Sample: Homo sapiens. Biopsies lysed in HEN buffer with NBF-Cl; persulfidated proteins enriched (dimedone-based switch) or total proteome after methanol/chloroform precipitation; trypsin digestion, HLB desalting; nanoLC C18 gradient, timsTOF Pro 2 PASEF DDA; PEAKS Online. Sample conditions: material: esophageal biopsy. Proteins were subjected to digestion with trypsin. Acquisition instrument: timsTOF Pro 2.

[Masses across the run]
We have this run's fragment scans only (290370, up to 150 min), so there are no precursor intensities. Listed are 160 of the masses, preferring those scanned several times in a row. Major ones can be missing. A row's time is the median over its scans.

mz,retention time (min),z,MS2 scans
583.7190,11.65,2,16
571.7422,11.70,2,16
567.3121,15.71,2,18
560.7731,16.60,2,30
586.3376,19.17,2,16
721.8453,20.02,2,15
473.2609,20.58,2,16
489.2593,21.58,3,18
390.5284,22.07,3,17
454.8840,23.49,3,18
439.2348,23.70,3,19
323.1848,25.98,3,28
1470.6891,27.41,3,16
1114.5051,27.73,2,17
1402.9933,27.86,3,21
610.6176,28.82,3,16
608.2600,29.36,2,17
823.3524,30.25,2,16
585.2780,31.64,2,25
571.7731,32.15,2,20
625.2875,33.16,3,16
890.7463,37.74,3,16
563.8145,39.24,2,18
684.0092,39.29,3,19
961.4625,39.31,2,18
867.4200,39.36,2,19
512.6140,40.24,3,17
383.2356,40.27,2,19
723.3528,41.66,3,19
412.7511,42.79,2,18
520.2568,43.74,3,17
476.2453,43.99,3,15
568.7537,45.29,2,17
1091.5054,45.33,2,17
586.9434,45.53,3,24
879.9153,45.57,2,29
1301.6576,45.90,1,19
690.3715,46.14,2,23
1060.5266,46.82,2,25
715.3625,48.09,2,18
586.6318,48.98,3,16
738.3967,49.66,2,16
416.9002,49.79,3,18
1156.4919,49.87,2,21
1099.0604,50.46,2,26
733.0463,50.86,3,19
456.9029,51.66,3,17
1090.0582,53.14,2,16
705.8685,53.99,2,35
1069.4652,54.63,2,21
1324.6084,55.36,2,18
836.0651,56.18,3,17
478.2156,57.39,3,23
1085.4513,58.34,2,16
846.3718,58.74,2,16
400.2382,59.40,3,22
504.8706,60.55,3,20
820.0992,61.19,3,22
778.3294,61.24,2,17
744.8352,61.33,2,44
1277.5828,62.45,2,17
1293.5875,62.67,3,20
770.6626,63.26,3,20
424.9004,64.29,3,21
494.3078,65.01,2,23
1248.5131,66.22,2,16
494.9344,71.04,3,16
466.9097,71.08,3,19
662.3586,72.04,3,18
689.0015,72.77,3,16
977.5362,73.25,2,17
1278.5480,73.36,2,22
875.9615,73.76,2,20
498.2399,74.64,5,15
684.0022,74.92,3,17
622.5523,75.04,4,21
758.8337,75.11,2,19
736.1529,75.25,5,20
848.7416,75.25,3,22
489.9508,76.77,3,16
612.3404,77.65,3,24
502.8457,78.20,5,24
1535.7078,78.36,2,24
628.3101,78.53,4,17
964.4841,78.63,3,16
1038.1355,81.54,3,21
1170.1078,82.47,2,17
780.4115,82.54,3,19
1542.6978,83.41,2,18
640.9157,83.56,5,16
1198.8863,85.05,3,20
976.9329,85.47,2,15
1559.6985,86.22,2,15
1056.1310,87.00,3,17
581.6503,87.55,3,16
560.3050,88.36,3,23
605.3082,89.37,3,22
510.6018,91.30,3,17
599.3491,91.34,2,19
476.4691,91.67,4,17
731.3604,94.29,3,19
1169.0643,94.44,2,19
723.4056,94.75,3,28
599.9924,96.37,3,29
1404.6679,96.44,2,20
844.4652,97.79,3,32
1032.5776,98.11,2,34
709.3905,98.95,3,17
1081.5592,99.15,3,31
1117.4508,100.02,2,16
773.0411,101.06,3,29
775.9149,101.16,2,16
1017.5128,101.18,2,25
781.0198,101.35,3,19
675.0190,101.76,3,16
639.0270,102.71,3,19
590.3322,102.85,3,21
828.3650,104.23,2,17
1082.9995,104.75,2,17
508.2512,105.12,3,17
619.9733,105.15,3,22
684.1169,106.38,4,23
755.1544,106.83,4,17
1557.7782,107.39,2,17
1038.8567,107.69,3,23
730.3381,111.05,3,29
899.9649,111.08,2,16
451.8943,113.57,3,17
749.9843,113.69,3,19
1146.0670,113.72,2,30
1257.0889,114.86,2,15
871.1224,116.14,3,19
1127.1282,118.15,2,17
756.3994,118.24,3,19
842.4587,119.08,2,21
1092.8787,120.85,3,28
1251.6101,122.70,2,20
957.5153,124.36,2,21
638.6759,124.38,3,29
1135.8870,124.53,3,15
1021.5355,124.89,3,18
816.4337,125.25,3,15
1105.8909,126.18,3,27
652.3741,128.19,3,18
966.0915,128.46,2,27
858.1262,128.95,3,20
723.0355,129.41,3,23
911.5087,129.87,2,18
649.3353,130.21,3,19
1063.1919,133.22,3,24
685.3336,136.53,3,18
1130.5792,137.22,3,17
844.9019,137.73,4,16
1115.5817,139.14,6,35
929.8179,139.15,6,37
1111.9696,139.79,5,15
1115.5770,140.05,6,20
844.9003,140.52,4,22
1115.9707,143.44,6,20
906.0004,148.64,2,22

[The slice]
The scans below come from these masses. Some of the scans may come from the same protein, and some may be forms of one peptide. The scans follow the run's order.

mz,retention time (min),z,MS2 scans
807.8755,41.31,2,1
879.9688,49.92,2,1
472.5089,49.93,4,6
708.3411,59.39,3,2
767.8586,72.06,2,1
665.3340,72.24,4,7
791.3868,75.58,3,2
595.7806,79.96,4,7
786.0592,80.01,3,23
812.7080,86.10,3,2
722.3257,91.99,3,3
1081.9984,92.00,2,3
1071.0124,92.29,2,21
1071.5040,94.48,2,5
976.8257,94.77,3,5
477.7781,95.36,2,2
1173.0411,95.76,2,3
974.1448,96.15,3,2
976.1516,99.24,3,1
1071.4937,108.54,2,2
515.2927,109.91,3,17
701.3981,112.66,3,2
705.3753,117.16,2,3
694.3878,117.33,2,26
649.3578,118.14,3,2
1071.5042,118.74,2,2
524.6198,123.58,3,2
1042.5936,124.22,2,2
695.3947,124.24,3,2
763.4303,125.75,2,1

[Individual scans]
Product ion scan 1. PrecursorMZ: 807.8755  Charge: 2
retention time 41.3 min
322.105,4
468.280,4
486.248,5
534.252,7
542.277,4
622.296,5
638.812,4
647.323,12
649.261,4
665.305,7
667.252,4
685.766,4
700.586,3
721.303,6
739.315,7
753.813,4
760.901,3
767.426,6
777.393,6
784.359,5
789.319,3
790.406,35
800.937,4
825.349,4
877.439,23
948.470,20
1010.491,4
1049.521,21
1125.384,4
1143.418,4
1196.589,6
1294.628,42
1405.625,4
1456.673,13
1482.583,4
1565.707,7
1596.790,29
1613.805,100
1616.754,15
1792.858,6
Candidate sequences:
  SAM(diox)PFTASPASSTTAR: low, 40%
From: PDZ and LIM domain protein 1 (PDLIM1, O00151), if the peptide is right
Fragment assignments: b3 at 322.105, y13-NH3²⁺ at 638.812, y13²⁺ at 647.323, b6-H2O at 649.261, y8 at 790.406, b8 at 825.349, y9 at 877.439, y10 at 948.470, y11 at 1049.521, y12 at 1196.589, y14 at 1456.673

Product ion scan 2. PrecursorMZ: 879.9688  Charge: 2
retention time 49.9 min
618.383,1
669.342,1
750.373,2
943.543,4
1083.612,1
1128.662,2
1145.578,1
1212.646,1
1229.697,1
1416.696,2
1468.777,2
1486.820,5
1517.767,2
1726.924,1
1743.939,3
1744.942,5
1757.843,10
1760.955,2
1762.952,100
Candidate sequences:
  AAYLQET(-h2o)GKPLDETLK: very low, 20%
  AAYLQETGKPLDET(-h2o)LK: very low, 10%
From: Annexin A1 (ANXA1, P04083), if the peptide is right
Fragment assignments (best match): b14²⁺ at 750.373, y8 at 943.543, y10 at 1083.612, y11 at 1212.646

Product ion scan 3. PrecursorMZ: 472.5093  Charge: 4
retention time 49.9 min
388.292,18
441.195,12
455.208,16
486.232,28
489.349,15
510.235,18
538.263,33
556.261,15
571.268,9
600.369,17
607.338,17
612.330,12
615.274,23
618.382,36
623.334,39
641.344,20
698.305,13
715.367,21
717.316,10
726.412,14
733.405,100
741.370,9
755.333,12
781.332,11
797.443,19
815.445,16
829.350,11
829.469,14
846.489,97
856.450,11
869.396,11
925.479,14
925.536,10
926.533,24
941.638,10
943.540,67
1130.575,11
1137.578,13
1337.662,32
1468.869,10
Candidate sequences:
  AAYLQET(-h2o)GKPLDETLKK: very low, 25%
  AAYLQE(-h2o)TGKPLDETLKK: very low, 10%
From: Annexin A1 (ANXA1, P04083), if the peptide is right
Fragment assignments (best match): y3 at 388.292, int PLDET at 556.261, y5-H2O at 600.369, y5 at 618.382, y6 at 733.405, y7-NH3 at 829.469, y7 at 846.489, y8-H2O at 925.536, y8-NH3 at 926.533, y8 at 943.540, b11-NH3 at 1137.578

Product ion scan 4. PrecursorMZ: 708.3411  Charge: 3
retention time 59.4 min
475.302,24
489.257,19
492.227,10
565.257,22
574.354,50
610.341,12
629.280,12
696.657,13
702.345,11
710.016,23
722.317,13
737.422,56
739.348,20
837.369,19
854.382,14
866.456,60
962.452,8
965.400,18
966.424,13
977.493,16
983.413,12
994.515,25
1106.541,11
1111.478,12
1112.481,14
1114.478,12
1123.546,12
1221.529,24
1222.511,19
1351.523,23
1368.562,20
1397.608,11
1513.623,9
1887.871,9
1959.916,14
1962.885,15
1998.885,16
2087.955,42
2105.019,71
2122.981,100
Candidate sequences:
  QAWFIE(-h2o)NEEQEYVQTVK: very low, 30%
From: Annexin A1 (ANXA1, P04083), if the peptide is right
Fragment assignments: y8-NH3²⁺ at 489.257, y5 at 574.354, p-H2O³⁺ at 702.345, y6 at 737.422, y12²⁺ at 739.348, b7-NH3 at 854.382, y7 at 866.456, y15²⁺ at 962.452, y8-NH3 at 977.493, b8-NH3 at 983.413, y8 at 994.515, y9-NH3 at 1106.541, b9-H2O at 1111.478, b9-NH3 at 1112.481, y9 at 1123.546, b11-H2O at 1368.562

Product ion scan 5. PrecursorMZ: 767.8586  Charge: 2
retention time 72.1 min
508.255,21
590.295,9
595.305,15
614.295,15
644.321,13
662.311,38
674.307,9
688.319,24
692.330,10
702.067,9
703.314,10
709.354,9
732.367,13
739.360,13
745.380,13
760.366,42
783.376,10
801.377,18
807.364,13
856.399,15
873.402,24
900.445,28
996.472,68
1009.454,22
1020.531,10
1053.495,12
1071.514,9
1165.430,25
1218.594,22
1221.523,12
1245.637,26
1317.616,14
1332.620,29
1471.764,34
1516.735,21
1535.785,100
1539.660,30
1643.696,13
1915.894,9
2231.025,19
Candidate sequences:
  GGPGSAVSPYPTFNPS: high, 90%
From: Annexin A1 (ANXA1, P04083)
Fragment assignments: b7-H2O at 508.255, y6 at 662.311, b9-H2O at 692.330, y7-H2O at 807.364, b10 at 873.402, y9 at 1009.454, b12-H2O at 1053.495, b12 at 1071.514, b13 at 1218.594, b14 at 1332.620

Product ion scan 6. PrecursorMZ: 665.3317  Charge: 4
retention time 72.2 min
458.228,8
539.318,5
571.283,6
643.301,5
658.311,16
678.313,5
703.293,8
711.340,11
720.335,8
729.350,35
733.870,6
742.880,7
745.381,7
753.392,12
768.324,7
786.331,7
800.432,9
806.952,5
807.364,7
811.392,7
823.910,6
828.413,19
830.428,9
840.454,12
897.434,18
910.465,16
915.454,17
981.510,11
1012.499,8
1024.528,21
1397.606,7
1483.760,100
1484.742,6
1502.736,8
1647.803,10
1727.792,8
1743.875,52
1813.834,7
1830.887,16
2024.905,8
Candidate sequences:
  SSKGGPGSAVSPYPTFNPSSDVAALHK: high, 90%
From: Annexin A1 (ANXA1, P04083)
Fragment assignments: b11²⁺ at 458.228, b7 at 571.283, b8 at 658.311, b9-H2O at 711.340, int PYPTFN at 720.335, b9 at 729.350, y14-NH3²⁺ at 733.870, b10-NH3 at 811.392, y15²⁺ at 823.910, b10 at 828.413, y8 at 840.454, b11-H2O at 897.434, y9-NH3 at 910.465, b11 at 915.454, b12 at 1012.499, y10 at 1024.528, y14 at 1483.760, b16-H2O at 1502.736, y16 at 1743.875, y17 at 1830.887

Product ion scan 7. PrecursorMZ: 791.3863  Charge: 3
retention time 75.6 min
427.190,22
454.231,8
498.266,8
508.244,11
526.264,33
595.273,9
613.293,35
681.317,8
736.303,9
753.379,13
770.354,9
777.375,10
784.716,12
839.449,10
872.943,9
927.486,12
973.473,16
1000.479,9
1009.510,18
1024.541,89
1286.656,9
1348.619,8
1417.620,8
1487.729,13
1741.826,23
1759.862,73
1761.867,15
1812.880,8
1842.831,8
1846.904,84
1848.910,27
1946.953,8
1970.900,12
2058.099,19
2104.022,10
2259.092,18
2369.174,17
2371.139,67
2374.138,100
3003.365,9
Candidate sequences:
  GGPGSAVSP(ox)YPTFNPSSDVAALHK: very low, 20%
  GGPGSAVSPYP(ox)TFNPSSDVAALHK: very low, 20%
From: Annexin A1 (ANXA1, P04083), if the peptide is right
Fragment assignments (best match): b6 at 427.190, a7 at 498.266, b7-H2O at 508.244, b7 at 526.264, b8-H2O at 595.273, b8 at 613.293, y9 at 927.486, y18²⁺ at 973.473, y19-NH3²⁺ at 1000.479, y10 at 1024.541, b14 at 1348.619, y16-H2O at 1741.826, y16 at 1759.862, y17 at 1846.904, y20 at 2104.022

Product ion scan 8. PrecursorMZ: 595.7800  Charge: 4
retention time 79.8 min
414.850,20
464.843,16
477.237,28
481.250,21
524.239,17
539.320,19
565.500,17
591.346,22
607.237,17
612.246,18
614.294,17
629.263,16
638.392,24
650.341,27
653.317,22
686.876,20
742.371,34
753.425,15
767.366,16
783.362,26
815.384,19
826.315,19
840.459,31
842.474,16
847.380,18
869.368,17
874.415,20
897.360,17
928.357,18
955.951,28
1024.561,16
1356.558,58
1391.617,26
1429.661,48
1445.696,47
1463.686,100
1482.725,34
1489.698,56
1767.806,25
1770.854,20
Candidate sequences: no peptide assigned

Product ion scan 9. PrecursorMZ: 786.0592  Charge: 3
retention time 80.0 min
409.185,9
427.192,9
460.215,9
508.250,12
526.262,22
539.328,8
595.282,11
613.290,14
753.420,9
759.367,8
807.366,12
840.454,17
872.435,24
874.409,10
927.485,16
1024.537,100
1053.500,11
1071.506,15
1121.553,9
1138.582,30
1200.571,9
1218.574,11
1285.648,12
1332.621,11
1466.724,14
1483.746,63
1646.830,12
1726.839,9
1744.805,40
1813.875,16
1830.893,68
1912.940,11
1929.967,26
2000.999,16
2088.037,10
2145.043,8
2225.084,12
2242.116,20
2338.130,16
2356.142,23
Compared with scan 6, this peptide measures about 302.14 Da lighter. Shared peaks include scan 6's y8, y10, y14 and y17. Moved by the same mass: that scan's b10 to 526.262 (b7 here).
Candidate sequences:
  GGPGSAVSPYPTFNPSSDVAALHK: very high, 99%
From: Annexin A1 (ANXA1, P04083)
Fragment assignments: b6-H2O at 409.185, b6 at 427.192, int PTFN at 460.215, b7-H2O at 508.250, b7 at 526.262, y5 at 539.328, b8-H2O at 595.282, b8 at 613.290, y7 at 753.420, y8 at 840.454, y16²⁺ at 872.435, y9 at 927.485, y10 at 1024.537, b12-H2O at 1053.500, b12 at 1071.506, y22²⁺ at 1121.553, y11 at 1138.582, b13-H2O at 1200.571, b13 at 1218.574, y12 at 1285.648, b14 at 1332.621, y14-NH3 at 1466.724, y14 at 1483.746, y16-NH3 at 1726.839, y17-NH3 at 1813.875, y17 at 1830.893, y18-NH3 at 1912.940, y18 at 1929.967, y19 at 2000.999, y20 at 2088.037, y21 at 2145.043, y22-NH3 at 2225.084, y22 at 2242.116, p at 2356.142

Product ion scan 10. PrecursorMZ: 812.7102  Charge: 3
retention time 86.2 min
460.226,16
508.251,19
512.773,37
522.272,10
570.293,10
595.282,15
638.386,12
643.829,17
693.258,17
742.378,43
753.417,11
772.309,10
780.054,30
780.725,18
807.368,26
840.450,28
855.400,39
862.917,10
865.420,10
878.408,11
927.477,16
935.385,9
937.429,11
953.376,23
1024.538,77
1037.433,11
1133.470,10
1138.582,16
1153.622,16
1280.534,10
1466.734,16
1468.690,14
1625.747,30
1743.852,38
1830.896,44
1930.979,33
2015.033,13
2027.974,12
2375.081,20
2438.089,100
Compared with scan 9, this peptide measures about 79.95 Da heavier. Recurring here: that scan's y7, y8, y9, y10, y11 and y17. Moved by the same mass: scan 9's b8 to 693.258.
Candidate sequences:
  GGPGS(ph)AVSPYPTFNPSSDVAALHK: moderate, 80%
From: Annexin A1 (ANXA1, P04083), if the peptide is right
Fragment assignments: b7-H3PO4 at 508.251, y10²⁺ at 512.773, b8-H3PO4 at 595.282, y6 at 638.386, b8 at 693.258, y14²⁺ at 742.378, y7 at 753.417, b9-H2O at 772.309, p-H3PO4³⁺ at 780.054, y8 at 840.450, b10-H3PO4 at 855.400, y9 at 927.477, b10 at 953.376, y10 at 1024.538, b12-H2O at 1133.470, y11 at 1138.582, b13-H2O at 1280.534, y14-NH3 at 1466.734, y16 at 1743.852, y17 at 1830.896

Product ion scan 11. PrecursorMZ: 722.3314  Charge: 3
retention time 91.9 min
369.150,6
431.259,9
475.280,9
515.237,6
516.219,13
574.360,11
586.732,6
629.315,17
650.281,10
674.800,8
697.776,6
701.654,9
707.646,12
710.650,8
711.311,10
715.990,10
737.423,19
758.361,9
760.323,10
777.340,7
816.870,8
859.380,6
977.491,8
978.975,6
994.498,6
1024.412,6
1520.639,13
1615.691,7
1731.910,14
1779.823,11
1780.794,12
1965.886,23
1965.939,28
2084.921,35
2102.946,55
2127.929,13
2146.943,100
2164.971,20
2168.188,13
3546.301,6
Candidate sequences:
  QAWFIENEEQEYVQTVK plus an aluminium ion in place of three protons (+23.958 Da), site not determined: low, 40%
From: Annexin A1 (ANXA1, P04083), if the peptide is right
Fragment assignments: b3-NH3 at 369.150, y4 at 475.280, b4-H2O at 515.237, b4-NH3 at 516.219, y5 at 574.360, b5-NH3 at 629.315, y6 at 737.423, b6-NH3 at 758.361, y12²⁺ at 760.323, y13²⁺ at 816.870, y8-NH3 at 977.491, y13-NH3 at 1615.691, y14 at 1779.823, y15 at 1965.886, p at 2164.971

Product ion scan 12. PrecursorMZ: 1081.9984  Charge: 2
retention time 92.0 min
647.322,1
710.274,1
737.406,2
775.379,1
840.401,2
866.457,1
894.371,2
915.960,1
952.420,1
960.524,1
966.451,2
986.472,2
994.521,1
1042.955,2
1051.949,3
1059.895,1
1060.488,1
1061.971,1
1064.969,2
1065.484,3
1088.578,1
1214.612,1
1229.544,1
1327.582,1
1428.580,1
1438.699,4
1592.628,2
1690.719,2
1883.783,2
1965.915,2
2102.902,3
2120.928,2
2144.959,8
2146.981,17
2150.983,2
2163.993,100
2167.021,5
Candidate sequences:
  QAWFIENEEQEYVQTVK with a sodium ion in place of a proton (+21.982 Da); the site is not settled: low, 40%
From: Annexin A1 (ANXA1, P04083), if the peptide is right
Fragment assignments: y6 at 737.406, b6 at 775.379, y7 at 866.457, y8 at 994.521

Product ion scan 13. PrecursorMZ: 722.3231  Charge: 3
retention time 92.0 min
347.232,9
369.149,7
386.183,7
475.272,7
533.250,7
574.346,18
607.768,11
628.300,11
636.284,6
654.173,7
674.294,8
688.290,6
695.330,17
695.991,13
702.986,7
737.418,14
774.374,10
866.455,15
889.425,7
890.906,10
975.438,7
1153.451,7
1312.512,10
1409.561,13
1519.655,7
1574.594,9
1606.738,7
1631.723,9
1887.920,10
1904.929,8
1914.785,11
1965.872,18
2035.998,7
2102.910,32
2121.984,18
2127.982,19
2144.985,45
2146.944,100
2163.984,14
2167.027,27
Candidate sequences:
  QAWFIENEEQEYVQTVK + an aluminium ion in place of three protons (+23.958 Da) (site open): high, 90%
From: Annexin A1 (ANXA1, P04083)
Fragment assignments: y3 at 347.232, b3-NH3 at 369.149, b3 at 386.183, b4 at 533.250, y5 at 574.346, y6 at 737.418, y7 at 866.455, b7 at 889.425, b9-H2O at 1153.451, y12 at 1519.655, b12-NH3 at 1574.594, y15 at 1965.872

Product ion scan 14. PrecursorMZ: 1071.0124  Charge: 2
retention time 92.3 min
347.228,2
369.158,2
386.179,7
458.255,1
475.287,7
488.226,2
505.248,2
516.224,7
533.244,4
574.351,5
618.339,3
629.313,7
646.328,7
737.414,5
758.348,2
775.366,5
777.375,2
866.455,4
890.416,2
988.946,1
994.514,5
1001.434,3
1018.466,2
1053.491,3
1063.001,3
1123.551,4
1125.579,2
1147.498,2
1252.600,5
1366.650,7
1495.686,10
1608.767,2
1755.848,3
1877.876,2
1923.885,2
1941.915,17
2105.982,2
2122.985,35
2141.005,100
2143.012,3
Compared with scan 13, this peptide measures about 23.94 Da lighter. Recurring here: scan 13's b3, b4, y3, y5, y6 and y7. Moved by the same mass: scan 13's y12 to 1495.686, y15 to 1941.915.
Candidate sequences:
  QAWFIENEEQEYVQTVK: very high, 99%
From: Annexin A1 (ANXA1, P04083)
Fragment assignments: y3 at 347.228, b3-NH3 at 369.158, b3 at 386.179, y4-NH3 at 458.255, y4 at 475.287, b4-NH3 at 516.224, b4 at 533.244, y5 at 574.351, a5 at 618.339, b5-NH3 at 629.313, b5 at 646.328, y6 at 737.414, b6-NH3 at 758.348, b6 at 775.366, y7 at 866.455, y8 at 994.514, b8-NH3 at 1001.434, b8 at 1018.466, y9 at 1123.551, b9 at 1147.498, y10 at 1252.600, y11 at 1366.650, y12 at 1495.686, y13 at 1608.767, y14 at 1755.848, y15-H2O at 1923.885, y15 at 1941.915, p at 2141.005

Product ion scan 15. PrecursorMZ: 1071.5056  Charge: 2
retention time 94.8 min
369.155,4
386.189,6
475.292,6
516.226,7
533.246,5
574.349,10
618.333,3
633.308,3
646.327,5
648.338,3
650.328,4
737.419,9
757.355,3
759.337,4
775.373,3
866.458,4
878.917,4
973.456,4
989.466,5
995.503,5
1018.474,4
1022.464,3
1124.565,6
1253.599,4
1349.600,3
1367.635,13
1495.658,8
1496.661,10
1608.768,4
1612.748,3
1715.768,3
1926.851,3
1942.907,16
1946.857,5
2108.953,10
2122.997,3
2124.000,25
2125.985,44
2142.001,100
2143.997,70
Compared with scan 14, the neutral mass is about 0.99 Da heavier. The peaks in common include scan 14's b4, b5, b6, b8, y4, y5, y6 and y7. Shifted by that mass: that scan's y8 to 995.503, y10 to 1253.599, y11 to 1367.635, y12 to 1496.661, y15 to 1942.907.
Candidate sequences:
  QAWFIENEEQ(deam)EYVQTVK: very high, 99%
From: Annexin A1 (ANXA1, P04083)
Fragment assignments: b3-NH3 at 369.155, b3 at 386.189, y4 at 475.292, b4-NH3 at 516.226, b4 at 533.246, y5 at 574.349, b5 at 646.327, y6 at 737.419, b6-H2O at 757.355, b6 at 775.373, y7 at 866.458, y14²⁺ at 878.917, y8 at 995.503, b8 at 1018.474, y9 at 1124.565, y10 at 1253.599, y11-H2O at 1349.600, y11 at 1367.635, y12 at 1496.661, y15 at 1942.907, p at 2142.001

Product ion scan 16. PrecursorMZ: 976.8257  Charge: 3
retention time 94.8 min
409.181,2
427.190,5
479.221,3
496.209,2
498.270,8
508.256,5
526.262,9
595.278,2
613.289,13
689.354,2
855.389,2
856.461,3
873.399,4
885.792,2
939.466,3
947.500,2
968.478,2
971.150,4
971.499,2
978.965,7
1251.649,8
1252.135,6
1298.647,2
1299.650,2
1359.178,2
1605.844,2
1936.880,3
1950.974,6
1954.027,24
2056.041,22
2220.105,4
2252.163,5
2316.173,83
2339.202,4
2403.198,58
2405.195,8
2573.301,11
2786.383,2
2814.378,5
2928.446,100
Candidate sequences: unknown

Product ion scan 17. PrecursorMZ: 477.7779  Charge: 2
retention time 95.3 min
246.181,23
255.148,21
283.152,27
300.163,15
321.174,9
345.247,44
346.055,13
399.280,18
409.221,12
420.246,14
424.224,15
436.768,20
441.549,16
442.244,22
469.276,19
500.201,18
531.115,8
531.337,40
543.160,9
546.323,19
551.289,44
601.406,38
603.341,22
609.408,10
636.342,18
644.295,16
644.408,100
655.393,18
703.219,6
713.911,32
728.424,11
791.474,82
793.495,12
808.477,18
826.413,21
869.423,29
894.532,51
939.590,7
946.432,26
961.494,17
Candidate sequences:
  YFLWVVK: high, 90%
From: Growth factor receptor-bound protein 2 (GRB2, P62993)
Fragment assignments: y2 at 246.181, y3 at 345.247, b3 at 424.224, y4 at 531.337, y5 at 644.408, y6 at 791.474

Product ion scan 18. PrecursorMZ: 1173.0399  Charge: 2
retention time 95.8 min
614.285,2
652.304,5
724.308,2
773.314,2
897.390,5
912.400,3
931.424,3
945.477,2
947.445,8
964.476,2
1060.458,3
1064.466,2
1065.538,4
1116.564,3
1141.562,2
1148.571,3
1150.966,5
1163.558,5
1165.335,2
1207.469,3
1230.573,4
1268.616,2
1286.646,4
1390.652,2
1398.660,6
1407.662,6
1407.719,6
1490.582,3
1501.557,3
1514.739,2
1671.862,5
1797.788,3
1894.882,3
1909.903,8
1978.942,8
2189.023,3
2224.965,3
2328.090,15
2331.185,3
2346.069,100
Candidate sequences:
  VITNQYNNPAGLYSSENISNF: high, 90%
From: PDZ and LIM domain protein 1 (PDLIM1, O00151)
Fragment assignments: y8 at 897.390, b8 at 947.445, y9 at 1060.458, y11 at 1230.573, b12-NH3 at 1268.616, y13 at 1398.660, b18 at 1978.942

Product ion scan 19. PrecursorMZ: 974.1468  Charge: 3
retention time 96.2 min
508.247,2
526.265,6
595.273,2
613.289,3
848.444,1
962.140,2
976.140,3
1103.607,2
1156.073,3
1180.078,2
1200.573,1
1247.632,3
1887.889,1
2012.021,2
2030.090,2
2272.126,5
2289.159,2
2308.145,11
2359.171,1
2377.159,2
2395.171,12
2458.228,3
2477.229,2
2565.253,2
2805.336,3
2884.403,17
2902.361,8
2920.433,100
Candidate sequences:
  GGPGSAVSPYPTFNPSSDVAALHKAIMVK, carrying a sodium ion in place of a proton (+21.982 Da) at an undetermined site: low, 40%
From: Annexin A1 (ANXA1, P04083), if the peptide is right
Fragment assignments: b7-H2O at 508.247, b7 at 526.265, b8-H2O at 595.273, b8 at 613.289, b13-H2O at 1200.573, y23²⁺ at 1247.632, y19-H2O at 2030.090, y21 at 2308.145, y22-H2O at 2377.159, y22 at 2395.171, y23-NH3 at 2477.229, y24 at 2565.253, p at 2920.433

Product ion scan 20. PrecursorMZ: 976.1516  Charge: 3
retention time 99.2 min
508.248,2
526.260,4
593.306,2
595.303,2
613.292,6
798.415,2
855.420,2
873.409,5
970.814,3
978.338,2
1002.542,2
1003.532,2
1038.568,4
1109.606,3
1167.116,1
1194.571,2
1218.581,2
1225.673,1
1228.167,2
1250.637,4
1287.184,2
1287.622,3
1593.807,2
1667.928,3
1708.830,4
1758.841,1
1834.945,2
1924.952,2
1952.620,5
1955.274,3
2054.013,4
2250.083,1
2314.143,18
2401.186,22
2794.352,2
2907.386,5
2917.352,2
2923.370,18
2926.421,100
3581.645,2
Candidate sequences:
  GGPGSAVSPYPTFNPSSDVAALHK(fo)AIMVK: very low, 20%
  GGPGSAVSPYPTFNPSSDVAALHKAIMVK(fo): very low, 5%
  GGPGSAVSPYPTFNPS(fo)SDVAALHKAIMVK: very low, 5%
  GGPGSAVSPYPTFNPSS(fo)DVAALHKAIMVK: very low, 5%
From: Annexin A1 (ANXA1, P04083), if the peptide is right
Fragment assignments (best match): b7-H2O at 508.248, b7 at 526.260, b8 at 613.292, b10 at 873.409, b13 at 1218.581, y23²⁺ at 1250.637, y22 at 2401.186

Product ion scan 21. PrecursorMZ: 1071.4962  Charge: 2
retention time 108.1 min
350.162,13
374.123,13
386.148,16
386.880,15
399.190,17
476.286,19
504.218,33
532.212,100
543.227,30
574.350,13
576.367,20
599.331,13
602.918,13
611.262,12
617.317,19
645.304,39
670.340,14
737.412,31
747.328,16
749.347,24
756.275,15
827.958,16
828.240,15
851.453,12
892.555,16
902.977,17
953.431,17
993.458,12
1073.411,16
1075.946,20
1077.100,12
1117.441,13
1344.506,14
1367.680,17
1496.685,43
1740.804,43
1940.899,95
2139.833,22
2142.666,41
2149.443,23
Candidate sequences:
  QAWFIEN(deam)EEQEYVQTVK: low, 50%
  QAWFIENEEQ(deam)EYVQTVK: very low, 5%
From: Annexin A1 (ANXA1, P04083), if the peptide is right
Fragment assignments (best match): y5 at 574.350, y6 at 737.412, y12 at 1496.685

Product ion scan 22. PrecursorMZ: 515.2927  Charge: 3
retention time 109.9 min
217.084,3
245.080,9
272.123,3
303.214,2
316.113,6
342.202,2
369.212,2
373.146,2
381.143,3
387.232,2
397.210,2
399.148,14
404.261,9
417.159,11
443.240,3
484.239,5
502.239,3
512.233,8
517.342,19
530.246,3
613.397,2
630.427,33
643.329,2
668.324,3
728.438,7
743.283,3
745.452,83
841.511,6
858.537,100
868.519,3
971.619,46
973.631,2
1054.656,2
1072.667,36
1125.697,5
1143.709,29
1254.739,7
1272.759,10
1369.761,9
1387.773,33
Candidate sequences:
  GVDEATIIDILTKR: very high, 99%
From: Annexin A1 (ANXA1, P04083)
Fragment assignments: b3 at 272.123, y2 at 303.214, int DEA at 316.113, int IID at 342.202, y3-NH3 at 387.232, y3 at 404.261, int DEAT at 417.159, y4 at 517.342, y5-NH3 at 613.397, y5 at 630.427, b7-H2O at 668.324, y6 at 745.452, y7-NH3 at 841.511, y7 at 858.537, y8 at 971.619, y9-H2O at 1054.656, y9 at 1072.667, y10-H2O at 1125.697, y10 at 1143.709, y11-H2O at 1254.739, y11 at 1272.759, b13 at 1369.761, y12 at 1387.773

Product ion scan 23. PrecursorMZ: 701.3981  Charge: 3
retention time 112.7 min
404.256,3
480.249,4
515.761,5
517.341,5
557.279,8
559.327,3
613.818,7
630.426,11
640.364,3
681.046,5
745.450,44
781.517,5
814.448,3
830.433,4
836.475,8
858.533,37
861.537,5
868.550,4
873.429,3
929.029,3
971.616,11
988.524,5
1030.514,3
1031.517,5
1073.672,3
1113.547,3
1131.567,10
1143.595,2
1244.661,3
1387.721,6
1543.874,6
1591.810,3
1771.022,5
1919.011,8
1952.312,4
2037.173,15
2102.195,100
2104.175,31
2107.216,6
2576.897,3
Against scan 22, this peptide measures about 558.32 Da heavier. Shared peaks include that scan's y3, y4, y5, y6, y7 and y8. Moved by the same mass: that scan's b3 to 830.433 (b8 here).
Candidate sequences:
  AIM(ox)VKGVDEATIIDILTKR: very high, 99%
From: Annexin A1 (ANXA1, P04083)
Fragment assignments: y3 at 404.256, b9²⁺ at 480.249, b10²⁺ at 515.761, y4 at 517.341, b11-H2O²⁺ at 557.279, b5 at 559.327, b12-H2O²⁺ at 613.818, y5 at 630.426, y6 at 745.450, b8 at 830.433, y15²⁺ at 836.475, y7 at 858.533, y8 at 971.616, b10 at 1030.514, b11-H2O at 1113.547, b11 at 1131.567, b12 at 1244.661, y14 at 1543.874, y16 at 1771.022

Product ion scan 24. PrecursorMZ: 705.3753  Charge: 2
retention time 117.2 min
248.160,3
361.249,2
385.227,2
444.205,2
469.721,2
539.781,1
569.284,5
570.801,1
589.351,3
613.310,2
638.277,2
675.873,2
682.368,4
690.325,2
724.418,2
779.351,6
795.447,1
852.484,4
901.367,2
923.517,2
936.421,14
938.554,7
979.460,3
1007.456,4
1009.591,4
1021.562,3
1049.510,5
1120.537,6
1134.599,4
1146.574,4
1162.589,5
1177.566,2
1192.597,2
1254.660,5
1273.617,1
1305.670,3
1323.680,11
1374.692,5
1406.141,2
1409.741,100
Against scan 22, this peptide measures about 134.12 Da lighter. Shifted by that mass: that scan's y7 to 724.418 (y6 here), y9 to 938.554 (y8 here), y10 to 1009.591 (y9 here).
Candidate sequences:
  GVDEATIIDILTK with a sodium ion in place of a proton (+21.982 Da); the site is not settled: high, 90%
From: Annexin A1 (ANXA1, P04083)
Fragment assignments: y2 at 248.160, y3 at 361.249, y6 at 724.418, b9 at 936.421, y8 at 938.554, y9 at 1009.591, b10 at 1049.510, a11 at 1134.599, b11 at 1162.589, p at 1409.741

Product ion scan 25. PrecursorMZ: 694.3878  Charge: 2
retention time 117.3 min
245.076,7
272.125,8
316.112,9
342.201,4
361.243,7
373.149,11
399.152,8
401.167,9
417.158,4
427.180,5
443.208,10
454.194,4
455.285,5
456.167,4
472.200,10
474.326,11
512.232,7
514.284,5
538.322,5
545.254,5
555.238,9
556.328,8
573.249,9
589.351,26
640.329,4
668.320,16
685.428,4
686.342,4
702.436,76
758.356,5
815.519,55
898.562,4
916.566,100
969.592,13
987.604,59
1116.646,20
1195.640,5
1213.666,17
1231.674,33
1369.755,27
Against scan 24, this peptide measures about 21.98 Da lighter. The peaks in common include that scan's y3. Shifted by that mass: that scan's y6 to 702.436, y8 to 916.566, y9 to 987.604.
Candidate sequences:
  GVDEATIIDILTK: very high, 99%
From: Annexin A1 (ANXA1, P04083)
Fragment assignments: int DE at 245.076, b3 at 272.125, int DEA at 316.112, int IID at 342.201, y3 at 361.243, b4 at 401.167, int DEAT at 417.158, b5-H2O at 454.194, int IIDI at 455.285, b5 at 472.200, y4 at 474.326, a6 at 545.254, b6-H2O at 555.238, b6 at 573.249, y5 at 589.351, b7-H2O at 668.320, y6 at 702.436, y7 at 815.519, y8-H2O at 898.562, y8 at 916.566, y9-H2O at 969.592, y9 at 987.604, y10 at 1116.646, y11-H2O at 1213.666, y11 at 1231.674

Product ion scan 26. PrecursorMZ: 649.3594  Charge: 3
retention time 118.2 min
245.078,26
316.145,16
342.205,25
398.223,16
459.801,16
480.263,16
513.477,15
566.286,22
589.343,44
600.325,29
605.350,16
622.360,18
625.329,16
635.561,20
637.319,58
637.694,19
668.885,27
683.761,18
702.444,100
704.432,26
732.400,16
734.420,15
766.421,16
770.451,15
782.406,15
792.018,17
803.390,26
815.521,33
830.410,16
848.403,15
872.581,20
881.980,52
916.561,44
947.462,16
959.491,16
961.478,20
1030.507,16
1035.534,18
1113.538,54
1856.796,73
Against scan 25, the neutral mass is about 558.30 Da heavier. The peaks in common include scan 25's y6, y7 and y8. Moved by the same mass: scan 25's b5 to 1030.507 (b10 here).
Candidate sequences:
  AIM(ox)VKGVDEATIIDILTK: low, 60%
From: Annexin A1 (ANXA1, P04083), if the peptide is right
Fragment assignments: b11²⁺ at 566.286, y6 at 702.444, y7 at 815.521, y8 at 916.561, b9 at 959.491, b10 at 1030.507

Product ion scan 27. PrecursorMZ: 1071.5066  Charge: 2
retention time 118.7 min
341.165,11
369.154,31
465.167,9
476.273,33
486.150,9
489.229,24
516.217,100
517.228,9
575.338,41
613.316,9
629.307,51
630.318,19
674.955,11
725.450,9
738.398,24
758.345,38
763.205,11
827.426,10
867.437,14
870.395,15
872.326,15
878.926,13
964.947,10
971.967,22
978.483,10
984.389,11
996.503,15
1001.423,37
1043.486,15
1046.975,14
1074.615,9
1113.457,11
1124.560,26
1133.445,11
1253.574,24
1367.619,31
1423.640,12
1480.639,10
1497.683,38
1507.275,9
Same precursor as scan 15, but 24 min later. A modification may sit on another residue here, which would move the fragments between the two sites. Recurring here: scan 15's y9, y10, y11 and y14²⁺.
Candidate sequences:
  QAWFIENEEQEYVQ(deam)TVK: high, 90%
From: Annexin A1 (ANXA1, P04083)
Fragment assignments: b3-NH3 at 369.154, y4 at 476.273, b4-NH3 at 516.217, y5 at 575.338, b5-NH3 at 629.307, y6 at 738.398, b6-NH3 at 758.345, y7 at 867.437, y14-NH3²⁺ at 870.395, y14²⁺ at 878.926, y15²⁺ at 971.967, y8-NH3 at 978.483, b8-NH3 at 1001.423, y9 at 1124.560, y10 at 1253.574, y11 at 1367.619

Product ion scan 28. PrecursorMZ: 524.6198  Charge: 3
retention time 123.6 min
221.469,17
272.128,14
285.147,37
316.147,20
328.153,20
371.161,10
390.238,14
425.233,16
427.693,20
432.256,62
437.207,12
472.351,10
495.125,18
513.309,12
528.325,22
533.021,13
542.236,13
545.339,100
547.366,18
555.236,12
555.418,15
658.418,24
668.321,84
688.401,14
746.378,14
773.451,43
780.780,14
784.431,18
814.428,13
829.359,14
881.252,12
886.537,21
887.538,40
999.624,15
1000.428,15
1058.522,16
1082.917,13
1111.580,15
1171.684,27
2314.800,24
Relative to scan 22, this peptide measures about 27.98 Da heavier. Recurring here: that scan's b3. Shifted by that mass: that scan's y5 to 658.418, y6 to 773.451, y7 to 886.537, y10 to 1171.684.
Candidate sequences:
  GVDEATIIDILTK(fo)R: high, 90%
From: Annexin A1 (ANXA1, P04083)
Fragment assignments: b3 at 272.128, y3 at 432.256, y4 at 545.339, b6-H2O at 555.236, y5 at 658.418, b7-H2O at 668.321, y6 at 773.451, y7 at 886.537, y8 at 999.624, y10 at 1171.684

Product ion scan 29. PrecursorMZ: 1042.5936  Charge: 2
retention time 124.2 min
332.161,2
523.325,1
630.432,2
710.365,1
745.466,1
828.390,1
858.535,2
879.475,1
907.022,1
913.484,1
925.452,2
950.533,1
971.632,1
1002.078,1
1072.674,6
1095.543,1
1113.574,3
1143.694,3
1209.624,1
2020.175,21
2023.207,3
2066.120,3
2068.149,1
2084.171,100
Candidate sequences:
  AIM(ox)VKGVD(-h2o)EATIIDILTKR: very low, 25%
  AIM(ox)VKGVDE(-h2o)ATIIDILTKR: very low, 15%
From: Annexin A1 (ANXA1, P04083), if the peptide is right
Fragment assignments (best match): b3 at 332.161, y5 at 630.432, y6 at 745.466, y7 at 858.535, y17²⁺ at 950.533, y8 at 971.632, y9 at 1072.674, b11-H2O at 1095.543, b11 at 1113.574, y10 at 1143.694, b12-NH3 at 1209.624, p at 2084.171

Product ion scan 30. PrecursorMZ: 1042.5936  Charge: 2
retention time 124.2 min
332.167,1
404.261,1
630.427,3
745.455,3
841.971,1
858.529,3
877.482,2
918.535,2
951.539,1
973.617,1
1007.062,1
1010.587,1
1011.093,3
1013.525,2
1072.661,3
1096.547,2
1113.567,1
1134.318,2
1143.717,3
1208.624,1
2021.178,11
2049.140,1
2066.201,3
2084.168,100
Candidate sequences:
  AIM(ox)VKGVD(-h2o)EATIIDILTKR: very low, 20%
  AIM(ox)VKGVDE(-h2o)ATIIDILTKR: very low, 15%
From: Annexin A1 (ANXA1, P04083), if the peptide is right
Fragment assignments (best match): b3 at 332.167, y3 at 404.261, y5 at 630.427, y6 at 745.455, y7 at 858.529, b9-CH4SO at 877.482, y18²⁺ at 1007.062, p-CH4SO²⁺ at 1010.587, y9 at 1072.661, b11-NH3 at 1096.547, b11 at 1113.567, y10 at 1143.717, b12-H2O at 1208.624, p at 2084.168

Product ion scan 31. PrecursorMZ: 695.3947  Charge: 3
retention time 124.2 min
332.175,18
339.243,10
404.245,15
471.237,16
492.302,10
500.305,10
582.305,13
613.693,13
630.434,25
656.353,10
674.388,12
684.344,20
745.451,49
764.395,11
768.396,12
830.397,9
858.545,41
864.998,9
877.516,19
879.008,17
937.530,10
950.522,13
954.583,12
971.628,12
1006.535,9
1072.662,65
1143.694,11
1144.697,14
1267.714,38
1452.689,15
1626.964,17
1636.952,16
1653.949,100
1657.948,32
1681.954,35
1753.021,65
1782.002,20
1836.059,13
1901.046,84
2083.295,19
Compared with scan 23, the neutral mass is about 18.01 Da lighter. Shared peaks include that scan's y5, y6, y7 and y8. Shifted by that mass, divided by the ion's charge: scan 23's b9²⁺ to 471.237, y16 to 1753.021.
Candidate sequences:
  AIM(ox)VKGVD(-h2o)EATIIDILTKR: low, 50%
  AIM(ox)VKGVDE(-h2o)ATIIDILTKR: very low, 35%
From: Annexin A1 (ANXA1, P04083)
Fragment assignments (best match): b9²⁺ at 471.237, y5 at 630.434, y6 at 745.451, y7 at 858.545, y17²⁺ at 950.522, y8-NH3 at 954.583, y8 at 971.628, y9 at 1072.662, y10 at 1143.694, y10+i at 1144.697, y15-NH3 at 1636.952, y15 at 1653.949, y16 at 1753.021, b17 at 1782.002, y17-CH4SO at 1836.059

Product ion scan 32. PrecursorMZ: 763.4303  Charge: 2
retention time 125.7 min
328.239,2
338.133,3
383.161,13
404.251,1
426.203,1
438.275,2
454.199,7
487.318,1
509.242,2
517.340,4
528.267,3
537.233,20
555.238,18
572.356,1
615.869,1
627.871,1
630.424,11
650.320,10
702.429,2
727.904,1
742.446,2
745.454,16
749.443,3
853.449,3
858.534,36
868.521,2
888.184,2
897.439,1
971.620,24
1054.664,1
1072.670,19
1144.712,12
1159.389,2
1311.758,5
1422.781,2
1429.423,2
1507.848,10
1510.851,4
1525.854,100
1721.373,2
Relative to scan 22, the neutral mass is about 18.01 Da lighter. Shared peaks include that scan's y4, y5, y6, y7, y8 and y9.
Candidate sequences:
  GVDE(-h2o)ATIIDILTKR: high, 85%
  GVD(-h2o)EATIIDILTKR: very low, 5%
From: Annexin A1 (ANXA1, P04083)
Fragment assignments (best match): b4 at 383.161, b5 at 454.199, y4 at 517.340, b6-H2O at 537.233, b6 at 555.238, y10²⁺ at 572.356, y11²⁺ at 627.871, y5 at 630.424, b7-H2O at 650.320, y6 at 745.454, y7 at 858.534, y8 at 971.620, y9-H2O at 1054.664, y9 at 1072.670, p at 1525.854

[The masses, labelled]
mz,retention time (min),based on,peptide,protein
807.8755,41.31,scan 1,SAM(diox)PFTASPASSTTAR (only a guess),"PDLIM1, if the peptide is right"
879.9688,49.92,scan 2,AAYLQET(-h2o)GKPLDETLK (only a guess),"ANXA1, if the peptide is right"
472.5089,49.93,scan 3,AAYLQET(-h2o)GKPLDETLKK (only a guess),"ANXA1, if the peptide is right"
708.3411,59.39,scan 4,QAWFIE(-h2o)NEEQEYVQTVK (only a guess),"ANXA1, if the peptide is right"
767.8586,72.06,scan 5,GGPGSAVSPYPTFNPS,ANXA1
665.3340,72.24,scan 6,SSKGGPGSAVSPYPTFNPSSDVAALHK,ANXA1
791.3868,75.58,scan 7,GGPGSAVSP(ox)YPTFNPSSDVAALHK (only a guess),"ANXA1, if the peptide is right"
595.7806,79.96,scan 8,unknown,-
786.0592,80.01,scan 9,GGPGSAVSPYPTFNPSSDVAALHK,ANXA1
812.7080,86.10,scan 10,GGPGS(ph)AVSPYPTFNPSSDVAALHK (uncertain),"ANXA1, if the peptide is right"
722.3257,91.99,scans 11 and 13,QAWFIENEEQEYVQTVK with an aluminium ion in place of three protons (+23.958 Da) (unlocalised),ANXA1
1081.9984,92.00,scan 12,QAWFIENEEQEYVQTVK with a sodium ion in place of a proton (+21.982 Da); the site is not settled (only a guess),"ANXA1, if the peptide is right"
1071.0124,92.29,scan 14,QAWFIENEEQEYVQTVK,ANXA1
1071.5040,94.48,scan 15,QAWFIENEEQ(deam)EYVQTVK,ANXA1
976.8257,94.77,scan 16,unknown,-
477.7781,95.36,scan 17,YFLWVVK,GRB2
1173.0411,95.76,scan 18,VITNQYNNPAGLYSSENISNF,PDLIM1
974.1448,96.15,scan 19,GGPGSAVSPYPTFNPSSDVAALHKAIMVK + a sodium ion in place of a proton (+21.982 Da) (site open) (only a guess),"ANXA1, if the peptide is right"
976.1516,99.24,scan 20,GGPGSAVSPYPTFNPSSDVAALHK(fo)AIMVK (only a guess),"ANXA1, if the peptide is right"
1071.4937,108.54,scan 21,QAWFIEN(deam)EEQEYVQTVK (only a guess),"ANXA1, if the peptide is right"
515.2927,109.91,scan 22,GVDEATIIDILTKR,ANXA1
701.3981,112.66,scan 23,AIM(ox)VKGVDEATIIDILTKR,ANXA1
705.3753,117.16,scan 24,GVDEATIIDILTK with a sodium ion in place of a proton (+21.982 Da); the site is not settled,ANXA1
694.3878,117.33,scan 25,GVDEATIIDILTK,ANXA1
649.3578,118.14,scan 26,AIM(ox)VKGVDEATIIDILTK (uncertain),"ANXA1, if the peptide is right"
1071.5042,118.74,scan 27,QAWFIENEEQEYVQ(deam)TVK,ANXA1
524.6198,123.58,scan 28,GVDEATIIDILTK(fo)R,ANXA1
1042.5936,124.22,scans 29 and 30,AIM(ox)VKGVD(-h2o)EATIIDILTKR (only a guess),"ANXA1, if the peptide is right"
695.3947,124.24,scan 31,AIM(ox)VKGVD(-h2o)EATIIDILTKR (site uncertain),ANXA1
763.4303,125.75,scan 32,GVDE(-h2o)ATIIDILTKR (site uncertain),ANXA1

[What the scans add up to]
- Scans 5, 6, 9, 13, 14, 15, 22, 23, 24, 25, 27, 28, 31 and 32: 7 peptides of Annexin A1 (ANXA1, P04083). These scans cover residues 10-72 of its 346 residues. Scans 2, 3, 4, 7, 10, 11, 12, 19, 20, 21, 26, 29 and 30 may belong here too.